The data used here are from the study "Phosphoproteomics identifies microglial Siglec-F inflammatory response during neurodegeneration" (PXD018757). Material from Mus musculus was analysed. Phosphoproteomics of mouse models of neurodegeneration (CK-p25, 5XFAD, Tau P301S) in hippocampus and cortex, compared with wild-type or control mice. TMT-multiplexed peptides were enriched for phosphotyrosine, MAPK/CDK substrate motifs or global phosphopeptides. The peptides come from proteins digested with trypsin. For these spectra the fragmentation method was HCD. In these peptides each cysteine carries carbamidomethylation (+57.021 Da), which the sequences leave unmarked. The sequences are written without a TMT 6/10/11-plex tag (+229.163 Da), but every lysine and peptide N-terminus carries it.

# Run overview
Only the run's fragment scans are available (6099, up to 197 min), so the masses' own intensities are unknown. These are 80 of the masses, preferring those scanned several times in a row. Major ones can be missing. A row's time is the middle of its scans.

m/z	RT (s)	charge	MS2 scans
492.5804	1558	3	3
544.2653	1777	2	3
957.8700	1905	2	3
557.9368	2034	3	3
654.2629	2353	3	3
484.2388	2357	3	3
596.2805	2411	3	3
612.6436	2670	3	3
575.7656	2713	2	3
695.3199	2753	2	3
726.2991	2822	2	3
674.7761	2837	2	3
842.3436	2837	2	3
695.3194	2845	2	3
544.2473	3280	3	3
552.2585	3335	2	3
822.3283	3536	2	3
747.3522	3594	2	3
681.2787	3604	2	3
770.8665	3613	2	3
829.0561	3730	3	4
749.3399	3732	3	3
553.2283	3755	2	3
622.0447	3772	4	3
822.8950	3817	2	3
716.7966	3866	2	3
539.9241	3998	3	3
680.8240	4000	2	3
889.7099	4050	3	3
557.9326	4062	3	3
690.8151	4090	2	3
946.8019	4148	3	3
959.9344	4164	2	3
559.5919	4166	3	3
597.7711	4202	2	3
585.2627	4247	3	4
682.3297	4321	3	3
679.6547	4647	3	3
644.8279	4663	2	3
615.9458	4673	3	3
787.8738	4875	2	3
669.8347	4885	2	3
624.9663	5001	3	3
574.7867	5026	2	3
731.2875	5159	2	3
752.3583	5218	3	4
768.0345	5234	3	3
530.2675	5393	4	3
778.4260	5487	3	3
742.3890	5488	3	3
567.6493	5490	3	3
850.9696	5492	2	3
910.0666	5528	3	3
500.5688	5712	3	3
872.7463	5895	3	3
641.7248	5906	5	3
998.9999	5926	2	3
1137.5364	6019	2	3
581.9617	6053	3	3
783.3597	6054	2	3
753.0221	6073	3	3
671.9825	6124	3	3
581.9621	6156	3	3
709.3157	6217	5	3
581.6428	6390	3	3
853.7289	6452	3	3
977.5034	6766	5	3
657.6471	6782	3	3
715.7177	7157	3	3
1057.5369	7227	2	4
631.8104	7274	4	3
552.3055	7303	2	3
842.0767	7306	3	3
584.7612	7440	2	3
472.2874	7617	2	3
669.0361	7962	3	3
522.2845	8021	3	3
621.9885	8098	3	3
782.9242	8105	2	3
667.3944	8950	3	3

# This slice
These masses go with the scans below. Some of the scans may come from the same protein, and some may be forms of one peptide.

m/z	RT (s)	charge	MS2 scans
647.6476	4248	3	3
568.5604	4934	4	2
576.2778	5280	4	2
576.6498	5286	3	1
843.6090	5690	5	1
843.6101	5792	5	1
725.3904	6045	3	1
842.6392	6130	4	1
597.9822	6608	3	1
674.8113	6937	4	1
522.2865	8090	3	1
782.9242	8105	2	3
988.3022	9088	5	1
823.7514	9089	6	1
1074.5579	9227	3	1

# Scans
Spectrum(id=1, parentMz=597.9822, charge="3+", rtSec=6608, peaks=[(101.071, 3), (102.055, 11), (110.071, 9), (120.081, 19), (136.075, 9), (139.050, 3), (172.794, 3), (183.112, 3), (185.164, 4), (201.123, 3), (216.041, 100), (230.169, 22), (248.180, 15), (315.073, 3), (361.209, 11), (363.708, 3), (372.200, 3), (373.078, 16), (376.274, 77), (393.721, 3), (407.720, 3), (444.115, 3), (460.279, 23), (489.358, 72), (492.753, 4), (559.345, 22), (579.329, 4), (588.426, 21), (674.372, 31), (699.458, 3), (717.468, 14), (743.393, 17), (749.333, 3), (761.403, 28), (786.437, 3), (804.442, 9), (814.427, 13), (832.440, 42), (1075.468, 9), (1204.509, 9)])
Top hit: MVVDSAY(ph)EVIK
Posterior probability: 0.90
Alternative assignments: MVVDS(ph)AYEVIK (0.05)
Same sequence; the site is what is uncertain.
Ions assigned for the first candidate:
ion	m/z
immonium E	102.055
immonium Y	136.075
immonium Y(ph)	216.041
cleaved tag	230.169
internal AY(ph)	315.073
b1	361.209
internal Y(ph)E	373.078
y1	376.274
internal AY(ph)E	444.115
b2	460.279
y2	489.358
b3	559.345
y3	588.426
b4	674.372
y4-H2O	699.458
y4	717.468
b5-H2O	743.393
b5	761.403
a6	804.442
b6-H2O	814.427
b6	832.440
b7	1075.468
b8	1204.509

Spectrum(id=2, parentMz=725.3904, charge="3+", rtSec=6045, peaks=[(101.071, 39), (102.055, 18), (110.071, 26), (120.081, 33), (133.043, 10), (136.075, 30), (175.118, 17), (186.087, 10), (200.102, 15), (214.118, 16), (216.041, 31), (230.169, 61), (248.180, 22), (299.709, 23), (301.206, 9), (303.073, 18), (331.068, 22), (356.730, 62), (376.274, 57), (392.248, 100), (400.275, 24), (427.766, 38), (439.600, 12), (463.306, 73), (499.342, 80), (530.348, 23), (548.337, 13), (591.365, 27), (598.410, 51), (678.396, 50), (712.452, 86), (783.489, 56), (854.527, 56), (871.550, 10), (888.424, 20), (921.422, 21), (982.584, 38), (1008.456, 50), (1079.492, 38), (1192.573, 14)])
Top hit: AVVVNAAQLASY(ph)SQSK
Posterior probability: 0.99
Alternative assignments: none
Ions assigned:
ion	m/z
immonium Q	101.071
immonium Y	136.075
internal NA	186.087
internal AQ	200.102
internal VN	214.118
immonium Y(ph)	216.041
cleaved tag	230.169
b1	301.206
internal SY(ph)-CO	303.073
internal SY(ph)	331.068
y1	376.274
b2	400.275
y2	463.306
b3	499.342
y3	591.365
b4	598.410
y4	678.396
b5	712.452
b6	783.489
b7	854.527
y5	921.422
b8	982.584
y6	1008.456
y7	1079.492
y8	1192.573

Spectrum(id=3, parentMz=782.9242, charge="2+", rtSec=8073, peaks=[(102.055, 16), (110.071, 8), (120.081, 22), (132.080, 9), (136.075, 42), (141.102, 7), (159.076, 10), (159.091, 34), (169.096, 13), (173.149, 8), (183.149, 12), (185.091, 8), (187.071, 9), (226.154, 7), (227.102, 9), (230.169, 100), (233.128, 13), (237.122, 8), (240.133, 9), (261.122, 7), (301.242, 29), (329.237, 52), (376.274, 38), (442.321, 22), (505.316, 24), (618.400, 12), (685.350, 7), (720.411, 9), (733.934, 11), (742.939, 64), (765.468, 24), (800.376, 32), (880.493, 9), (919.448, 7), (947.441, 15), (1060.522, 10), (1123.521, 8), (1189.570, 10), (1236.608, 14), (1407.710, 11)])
Top hit: VIY(ph)DFIEK
Posterior probability: 0.99
Alternative assignments: none
Ions assigned:
ion	m/z
immonium E	102.055
immonium F	120.081
immonium Y	136.075
cleaved tag	230.169
a1	301.242
b1	329.237
y1	376.274
b2	442.321
y2	505.316
y3	618.400
b3	685.350
parent-H3PO4^2	733.934
y4	765.468
b4	800.376
y5	880.493
a5	919.448
b5	947.441
b6	1060.522
y6	1123.521
b7	1189.570
y7	1236.608

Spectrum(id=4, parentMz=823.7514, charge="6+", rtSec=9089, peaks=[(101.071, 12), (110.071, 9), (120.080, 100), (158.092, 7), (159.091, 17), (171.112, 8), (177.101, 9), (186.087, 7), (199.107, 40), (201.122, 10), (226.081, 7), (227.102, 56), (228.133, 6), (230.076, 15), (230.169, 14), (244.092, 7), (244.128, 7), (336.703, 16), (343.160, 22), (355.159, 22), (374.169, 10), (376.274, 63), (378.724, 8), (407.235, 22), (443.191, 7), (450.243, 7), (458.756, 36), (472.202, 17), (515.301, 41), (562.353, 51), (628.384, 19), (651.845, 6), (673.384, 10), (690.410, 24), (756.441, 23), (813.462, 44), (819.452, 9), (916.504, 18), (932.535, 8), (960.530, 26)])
Top hit: GLDLQGFLNDLENAPEFSIFVLHACAHNPTGTDPTPEQWK
Posterior probability: 0.90
Alternative assignments: none
Ions assigned:
ion	m/z
immonium Q	101.071
immonium H	110.071
immonium F	120.080
internal QG-CO	158.092
immonium W	159.091
internal PT-CO	171.112
internal QG	186.087
internal PT	199.107
internal SI	201.122
internal EN-H2O	226.081
internal PE	227.102
internal LN	228.133
internal ND	230.076
cleaved tag	230.169
internal EN	244.092
internal LND	343.160
internal PEQ	355.159
internal PEF	374.169
y1	376.274
y5-NH3^2	450.243
y5^2	458.756
internal NDLE	472.202
b3	515.301
y2	562.353
b4	628.384
y3-NH3	673.384
y3	690.410
b5	756.441
b6	813.462
y4	819.452
y5	916.504
a7	932.535
b7	960.530

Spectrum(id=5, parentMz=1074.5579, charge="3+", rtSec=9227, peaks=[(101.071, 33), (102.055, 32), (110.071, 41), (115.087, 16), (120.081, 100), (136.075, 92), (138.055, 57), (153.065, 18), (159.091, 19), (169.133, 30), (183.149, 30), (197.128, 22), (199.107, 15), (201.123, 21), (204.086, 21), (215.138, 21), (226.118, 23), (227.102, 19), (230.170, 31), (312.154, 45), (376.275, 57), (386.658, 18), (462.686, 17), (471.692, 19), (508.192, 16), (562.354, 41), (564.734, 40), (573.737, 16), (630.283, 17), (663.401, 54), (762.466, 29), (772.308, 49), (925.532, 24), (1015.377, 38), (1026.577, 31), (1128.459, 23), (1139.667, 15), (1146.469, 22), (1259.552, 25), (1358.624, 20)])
Top hit: Y(ph)SPDCTIIVVSNPVDILTYVTWK
Posterior probability: 0.90
Alternative assignments: YS(ph)PDCTIIVVSNPVDILTYVTWK (0.05)
Same sequence; the site is what is uncertain.
Ions assigned for the first candidate:
ion	m/z
immonium Y	136.075
immonium W	159.091
internal PV-CO	169.133
internal PV	197.128
internal VT	201.123
internal TI	215.138
cleaved tag	230.170
internal PVD	312.154
y1	376.275
y2	562.354
y3	663.401
y4	762.466
b4	772.308
y5	925.532
b6-H2O	1015.377
y6	1026.577
b7-H2O	1128.459
y7	1139.667
b7	1146.469
b8	1259.552
b9	1358.624

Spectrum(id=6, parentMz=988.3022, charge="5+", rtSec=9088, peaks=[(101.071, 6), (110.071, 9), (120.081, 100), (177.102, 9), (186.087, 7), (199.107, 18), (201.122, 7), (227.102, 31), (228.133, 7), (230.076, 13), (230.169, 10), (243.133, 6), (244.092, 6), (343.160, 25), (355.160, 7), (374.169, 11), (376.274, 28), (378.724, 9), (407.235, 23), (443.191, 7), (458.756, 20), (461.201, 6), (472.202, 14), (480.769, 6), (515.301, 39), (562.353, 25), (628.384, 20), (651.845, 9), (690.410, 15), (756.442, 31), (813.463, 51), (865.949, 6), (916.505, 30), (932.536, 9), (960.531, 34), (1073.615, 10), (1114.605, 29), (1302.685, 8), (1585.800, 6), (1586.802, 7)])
The same neutral mass as scan 4, in a different charge state and at about the same time. The peaks in common include scan 4's b5, b6, b7, y1, y2, y3, y5 and y5^2.
Top hit: GLDLQGFLNDLENAPEFSIFVLHACAHNPTGTDPTPEQWK
Posterior probability: 0.90
Alternative assignments: none
Ions assigned:
ion	m/z
immonium Q	101.071
immonium H	110.071
immonium F	120.081
internal QG	186.087
internal PT	199.107
internal SI	201.122
internal PE	227.102
internal LN	228.133
internal ND	230.076
cleaved tag	230.169
internal LE	243.133
internal EN	244.092
internal LND	343.160
internal PEQ	355.160
internal PEF	374.169
y1	376.274
y5^2	458.756
internal PEFS	461.201
internal NDLE	472.202
b3	515.301
y2	562.353
b4	628.384
y3	690.410
b5	756.442
b6	813.463
y5	916.505
a7	932.536
b7	960.531
b8	1073.615
y7	1114.605
b10	1302.685
y12	1585.800
y12 13C	1586.802

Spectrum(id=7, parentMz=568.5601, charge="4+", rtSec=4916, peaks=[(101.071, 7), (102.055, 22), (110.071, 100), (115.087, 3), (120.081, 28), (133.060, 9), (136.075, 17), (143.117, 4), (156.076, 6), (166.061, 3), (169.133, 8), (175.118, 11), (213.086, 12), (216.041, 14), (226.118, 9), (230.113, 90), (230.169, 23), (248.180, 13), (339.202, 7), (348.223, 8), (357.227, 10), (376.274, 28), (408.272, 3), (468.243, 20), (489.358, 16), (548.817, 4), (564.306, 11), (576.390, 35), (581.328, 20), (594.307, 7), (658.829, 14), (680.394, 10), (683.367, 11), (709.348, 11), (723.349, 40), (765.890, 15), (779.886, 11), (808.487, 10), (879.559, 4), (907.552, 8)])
Top hit: VKEY(ph)EEEIHSLK
Posterior probability: 0.99
Alternative assignments: none
Ions assigned:
ion	m/z
immonium E	102.055
immonium H	110.071
immonium Y	136.075
immonium Y(ph)	216.041
cleaved tag	230.169
y4-H2O^2	348.223
y4^2	357.227
y1	376.274
b3^2	408.272
y2	489.358
parent-NH3^4	564.306
y3	576.390
b5^2	594.307
b6^2	658.829
b7^2	723.349
b8^2	779.886

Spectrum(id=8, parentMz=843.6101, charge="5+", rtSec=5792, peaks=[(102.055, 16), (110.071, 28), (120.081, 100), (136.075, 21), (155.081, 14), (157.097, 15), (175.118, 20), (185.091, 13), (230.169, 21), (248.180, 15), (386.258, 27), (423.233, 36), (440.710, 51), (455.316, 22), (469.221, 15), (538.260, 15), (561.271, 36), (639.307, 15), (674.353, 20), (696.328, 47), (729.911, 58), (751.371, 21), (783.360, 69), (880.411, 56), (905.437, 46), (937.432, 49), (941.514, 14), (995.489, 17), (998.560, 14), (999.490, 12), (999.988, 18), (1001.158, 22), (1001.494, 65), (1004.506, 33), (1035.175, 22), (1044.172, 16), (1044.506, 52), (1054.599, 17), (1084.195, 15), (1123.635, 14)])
Top hit: SEDLSSGVPKPPAASILHSHSY(ph)SDEFGPSGTDFTR
Posterior probability: 0.85
Alternative assignments: SEDLSSGVPKPPAASILHSHSYS(ph)DEFGPSGTDFTR (0.05); SEDLSSGVPKPPAASILHSHS(ph)YSDEFGPSGTDFTR (0.05)
Same sequence; the site is what is uncertain.
Ions assigned for the first candidate:
ion	m/z
immonium E	102.055
immonium H	110.071
immonium F	120.081
immonium Y	136.075
internal GP	155.081
internal GV	157.097
y1	175.118
internal PS	185.091
cleaved tag	230.169
y3	423.233
y8^2	440.710
internal PK	455.316
y9^2	469.221
y4	538.260
b3	561.271
y5	639.307
b4	674.353
y6	696.328
b10^2	729.911
y7	783.360
y8	880.411
b7	905.437
y9	937.432
b15^2	941.514
b24^3	1001.158
b24^3 13C	1001.494
b8	1004.506
b25^3	1044.172
b25^3 13C	1044.506
b17^2	1054.599

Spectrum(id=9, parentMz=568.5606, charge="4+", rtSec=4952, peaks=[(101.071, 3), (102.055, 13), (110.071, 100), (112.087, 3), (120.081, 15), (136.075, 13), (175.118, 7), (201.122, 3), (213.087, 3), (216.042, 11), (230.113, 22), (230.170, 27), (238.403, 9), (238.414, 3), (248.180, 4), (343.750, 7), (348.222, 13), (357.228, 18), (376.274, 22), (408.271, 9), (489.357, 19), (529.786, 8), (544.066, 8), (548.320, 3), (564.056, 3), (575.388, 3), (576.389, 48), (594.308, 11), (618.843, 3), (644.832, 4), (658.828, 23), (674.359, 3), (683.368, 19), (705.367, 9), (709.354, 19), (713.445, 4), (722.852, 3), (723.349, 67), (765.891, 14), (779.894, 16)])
The same precursor as scan 7. The peaks in common include scan 7's b5^2, b6^2, b7^2, b8^2, y1, y2, y3 and y4^2.
Top hit: VKEY(ph)EEEIHSLK
Posterior probability: 0.99
Alternative assignments: none
Ions assigned:
ion	m/z
immonium E	102.055
immonium H	110.071
immonium Y	136.075
internal SL	201.122
immonium Y(ph)	216.042
cleaved tag	230.170
b2^2	343.750
y4-H2O^2	348.222
y4^2	357.228
y1	376.274
b3^2	408.271
y2	489.357
b4^2	529.786
parent-H3PO4^4	544.066
parent-H2O^4	564.056
y3	576.389
b5^2	594.308
b6^2	658.828
y4	713.445
b7^2	723.349
b8^2	779.894

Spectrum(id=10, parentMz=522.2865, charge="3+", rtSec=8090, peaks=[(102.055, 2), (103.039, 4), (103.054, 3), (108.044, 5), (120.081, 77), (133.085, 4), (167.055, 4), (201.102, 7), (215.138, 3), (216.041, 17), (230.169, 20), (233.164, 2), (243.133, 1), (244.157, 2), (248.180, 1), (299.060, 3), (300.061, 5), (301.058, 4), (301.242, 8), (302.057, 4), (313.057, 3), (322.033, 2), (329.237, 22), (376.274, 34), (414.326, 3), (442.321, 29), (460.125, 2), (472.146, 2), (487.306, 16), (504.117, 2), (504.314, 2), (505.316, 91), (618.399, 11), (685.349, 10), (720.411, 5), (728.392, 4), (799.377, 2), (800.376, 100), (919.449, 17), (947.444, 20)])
Same neutral mass as scan 3, in a different charge state and at about the same time. The peaks in common include scan 3's b1, b2, b3, b4, b5, y1, y2 and y3.
Top hit: VIY(ph)DFIEK
Posterior probability: 0.99
Alternative assignments: none
Ions assigned:
ion	m/z
immonium E	102.055
immonium F	120.081
internal IE-CO	215.138
immonium Y(ph)	216.041
cleaved tag	230.169
internal IE	243.133
y2-H2O^2	244.157
a1	301.242
b1	329.237
y1	376.274
a2	414.326
b2	442.321
internal IY(ph)D	472.146
y2-H2O	487.306
y2	505.316
y3	618.399
b3	685.349
b4	800.376
a5	919.449
b5	947.444

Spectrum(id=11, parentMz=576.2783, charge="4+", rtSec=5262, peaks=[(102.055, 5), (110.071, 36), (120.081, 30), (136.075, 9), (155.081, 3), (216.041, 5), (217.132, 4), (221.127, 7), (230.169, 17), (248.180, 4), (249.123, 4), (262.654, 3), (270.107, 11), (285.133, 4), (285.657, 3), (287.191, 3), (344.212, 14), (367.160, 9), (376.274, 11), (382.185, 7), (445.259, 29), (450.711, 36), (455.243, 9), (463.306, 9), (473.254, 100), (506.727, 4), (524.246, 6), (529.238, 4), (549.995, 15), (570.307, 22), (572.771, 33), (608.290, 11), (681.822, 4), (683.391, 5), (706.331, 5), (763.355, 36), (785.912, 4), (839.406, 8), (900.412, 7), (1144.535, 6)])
Top hit: GGEPPGDTFAPFHGY(ph)SK
Posterior probability: 0.99
Alternative assignments: none
Ions assigned:
ion	m/z
immonium E	102.055
immonium H	110.071
immonium F	120.081
immonium Y	136.075
internal PG	155.081
immonium Y(ph)	216.041
internal TF-CO	221.127
cleaved tag	230.169
internal TF	249.123
internal PGD	270.107
internal FH	285.133
b1	287.191
b2	344.212
internal PPGD	367.160
y1	376.274
y4^2	382.185
a3	445.259
y5^2	450.711
b3-H2O	455.243
y2	463.306
b3	473.254
y6^2	524.246
b4	570.307
y7^2	572.771
y8^2	608.290
y9^2	681.822
y3	706.331
y4	763.355
b7	839.406
y5	900.412
y7	1144.535

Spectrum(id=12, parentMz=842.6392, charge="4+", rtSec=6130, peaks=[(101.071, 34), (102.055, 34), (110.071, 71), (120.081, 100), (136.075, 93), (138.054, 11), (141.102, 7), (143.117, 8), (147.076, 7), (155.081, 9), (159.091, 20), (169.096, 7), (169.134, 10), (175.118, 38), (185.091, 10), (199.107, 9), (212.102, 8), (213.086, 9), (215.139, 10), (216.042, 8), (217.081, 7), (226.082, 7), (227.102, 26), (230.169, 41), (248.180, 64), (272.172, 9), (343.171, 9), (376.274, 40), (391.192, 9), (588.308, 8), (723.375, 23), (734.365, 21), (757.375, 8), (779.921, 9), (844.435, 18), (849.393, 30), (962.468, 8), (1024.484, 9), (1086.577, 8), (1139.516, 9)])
Top hit: AEAEKAEEELEEDDDDELDETLSER
Posterior probability: 0.90
Alternative assignments: none
Ions assigned:
ion	m/z
immonium E	102.055
y1	175.118
cleaved tag	230.169
y3	391.192
b9^2	723.375
y6	734.365
b10^2	779.921
b11^2	844.435
y7	849.393
y8	962.468

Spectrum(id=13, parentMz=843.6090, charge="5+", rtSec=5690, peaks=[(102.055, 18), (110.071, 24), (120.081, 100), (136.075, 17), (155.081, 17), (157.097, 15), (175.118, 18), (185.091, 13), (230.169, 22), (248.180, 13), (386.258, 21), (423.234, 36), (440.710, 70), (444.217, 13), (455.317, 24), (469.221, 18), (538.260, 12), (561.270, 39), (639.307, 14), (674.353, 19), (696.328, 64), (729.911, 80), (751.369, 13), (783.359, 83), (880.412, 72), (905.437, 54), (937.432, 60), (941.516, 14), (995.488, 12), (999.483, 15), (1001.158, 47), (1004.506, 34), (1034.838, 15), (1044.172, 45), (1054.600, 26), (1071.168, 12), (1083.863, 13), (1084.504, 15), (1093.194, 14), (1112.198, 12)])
Same precursor as scan 8, but 2 min earlier. Recurring here: that scan's y4, y5, y6, y7, y8, y8^2, y9 and y9^2.
Top hit: SEDLSSGVPKPPAASILHSHSY(ph)SDEFGPSGTDFTR
Posterior probability: 0.80
Alternative assignments: SEDLSSGVPKPPAASILHSHSYS(ph)DEFGPSGTDFTR (0.05); SEDLSSGVPKPPAASILHSHS(ph)YSDEFGPSGTDFTR (0.05)
Same sequence; the site is what is uncertain.
Ions assigned for the first candidate:
ion	m/z
immonium E	102.055
immonium H	110.071
immonium F	120.081
immonium Y	136.075
internal GP	155.081
internal GV	157.097
y1	175.118
internal PS	185.091
cleaved tag	230.169
y3	423.234
y8^2	440.710
internal PK	455.317
y9^2	469.221
y4	538.260
b3	561.270
y5	639.307
b4	674.353
y6	696.328
b10^2	729.911
y7	783.359
y8	880.412
b7	905.437
y9	937.432
b15^2	941.516
b24^3	1001.158
b8	1004.506
b25^3	1044.172
b17^2	1054.600
y10	1084.504
b26^3	1093.194
b27^3	1112.198

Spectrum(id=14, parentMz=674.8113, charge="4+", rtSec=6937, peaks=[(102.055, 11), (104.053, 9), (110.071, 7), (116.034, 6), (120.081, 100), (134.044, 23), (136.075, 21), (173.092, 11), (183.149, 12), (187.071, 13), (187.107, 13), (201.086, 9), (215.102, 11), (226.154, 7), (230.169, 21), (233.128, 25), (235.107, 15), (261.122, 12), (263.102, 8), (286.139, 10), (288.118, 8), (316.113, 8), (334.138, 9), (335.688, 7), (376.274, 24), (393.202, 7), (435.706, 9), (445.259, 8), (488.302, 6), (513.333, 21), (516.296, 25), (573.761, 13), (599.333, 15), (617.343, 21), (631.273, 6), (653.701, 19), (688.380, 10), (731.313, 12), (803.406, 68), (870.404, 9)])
Top hit: GTGATADFADVAEDFENY(ph)HK
Posterior probability: 0.99
Alternative assignments: none
Ions assigned:
ion	m/z
immonium E	102.055
immonium H	110.071
immonium F	120.081
immonium Y	136.075
internal AT	173.092
internal AD	187.071
internal DV-CO	187.107
internal AE	201.086
internal DV	215.102
cleaved tag	230.169
internal DF-CO	235.107
internal DF	263.102
internal ADV	286.139
internal TAD	288.118
internal AED	316.113
internal ADF	334.138
y1	376.274
y4^2	435.706
b3	445.259
a4	488.302
y2	513.333
b4	516.296
y6^2	573.761
b5-H2O	599.333
b5	617.343
y7^2	631.273
b6	688.380
y9^2	731.313
b7	803.406
y4	870.404

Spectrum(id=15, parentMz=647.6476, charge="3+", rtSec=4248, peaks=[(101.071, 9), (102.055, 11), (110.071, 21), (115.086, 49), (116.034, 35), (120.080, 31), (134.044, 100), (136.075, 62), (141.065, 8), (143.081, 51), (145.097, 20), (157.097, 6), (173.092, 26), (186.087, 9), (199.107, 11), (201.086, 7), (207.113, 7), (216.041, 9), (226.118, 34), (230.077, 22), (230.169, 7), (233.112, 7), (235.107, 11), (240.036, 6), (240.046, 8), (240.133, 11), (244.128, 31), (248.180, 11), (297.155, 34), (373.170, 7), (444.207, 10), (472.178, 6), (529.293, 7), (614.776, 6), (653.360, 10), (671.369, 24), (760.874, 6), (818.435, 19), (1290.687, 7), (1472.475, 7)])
Top hit: unidentified

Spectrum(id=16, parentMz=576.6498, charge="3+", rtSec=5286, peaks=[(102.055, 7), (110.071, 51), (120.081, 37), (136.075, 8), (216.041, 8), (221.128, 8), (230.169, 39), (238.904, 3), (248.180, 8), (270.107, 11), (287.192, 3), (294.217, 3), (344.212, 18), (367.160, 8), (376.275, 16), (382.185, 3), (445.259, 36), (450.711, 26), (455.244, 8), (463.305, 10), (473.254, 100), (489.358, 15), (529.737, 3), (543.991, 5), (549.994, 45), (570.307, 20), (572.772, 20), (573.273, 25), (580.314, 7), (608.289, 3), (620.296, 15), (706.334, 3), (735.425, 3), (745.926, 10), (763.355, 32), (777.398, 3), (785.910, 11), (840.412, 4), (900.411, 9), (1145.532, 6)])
Top hit: KYY(ph)MDLK
Posterior probability: 0.45
Alternative assignments: KY(ph)YMDLK (0.45)
Same sequence; the site is what is uncertain.
Ions assigned for the first candidate:
ion	m/z
immonium Y	136.075
immonium Y(ph)	216.041
cleaved tag	230.169
b1^2	294.217
y1	376.275
y2	489.358
parent-H3PO4^3	543.991
b5^2	620.296
y4	735.425

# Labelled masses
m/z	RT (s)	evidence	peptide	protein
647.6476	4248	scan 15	unlabelled	-
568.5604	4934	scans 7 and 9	VKEY(ph)EEEIHSLK	Syngap1
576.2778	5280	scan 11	GGEPPGDTFAPFHGY(ph)SK	Syngap1
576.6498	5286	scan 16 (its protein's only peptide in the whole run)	KYY(ph)MDLK (site uncertain)	Pura (rests on one peptide)
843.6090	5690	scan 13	SEDLSSGVPKPPAASILHSHSY(ph)SDEFGPSGTDFTR (site uncertain)	Syngap1
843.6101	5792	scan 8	SEDLSSGVPKPPAASILHSHSY(ph)SDEFGPSGTDFTR (site uncertain)	Syngap1
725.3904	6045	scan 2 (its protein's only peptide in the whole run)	AVVVNAAQLASY(ph)SQSK	Slc25a11 (rests on one peptide)
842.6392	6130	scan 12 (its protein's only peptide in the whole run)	AEAEKAEEELEEDDDDELDETLSER	Tomm22 (rests on one peptide)
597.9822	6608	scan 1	MVVDSAY(ph)EVIK (site uncertain)	Ldhb
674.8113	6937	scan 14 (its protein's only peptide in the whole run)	GTGATADFADVAEDFENY(ph)HK	Neto1 (rests on one peptide)
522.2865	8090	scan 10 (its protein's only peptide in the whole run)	VIY(ph)DFIEK	Wasl (rests on one peptide)
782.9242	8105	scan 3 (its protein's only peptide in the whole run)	VIY(ph)DFIEK	Wasl (rests on one peptide)
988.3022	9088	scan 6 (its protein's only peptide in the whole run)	GLDLQGFLNDLENAPEFSIFVLHACAHNPTGTDPTPEQWK	Got1 (rests on one peptide)
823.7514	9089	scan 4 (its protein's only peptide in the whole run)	GLDLQGFLNDLENAPEFSIFVLHACAHNPTGTDPTPEQWK	Got1 (rests on one peptide)
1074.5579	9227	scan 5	Y(ph)SPDCTIIVVSNPVDILTYVTWK (site uncertain)	Ldhb

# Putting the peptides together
- Scans 1 and 5: 2 peptides of L-lactate dehydrogenase B chain (Ldhb, P16125). These scans cover residues 128-150 and 234-244 of its 334 residues.
- Scans 7, 8, 9, 11 and 13: 3 peptides of Ras/Rap GTPase-activating protein SynGAP (Syngap1, F6SEU4). These scans cover residues 968-1019 and 1192-1203 of its 1340 residues.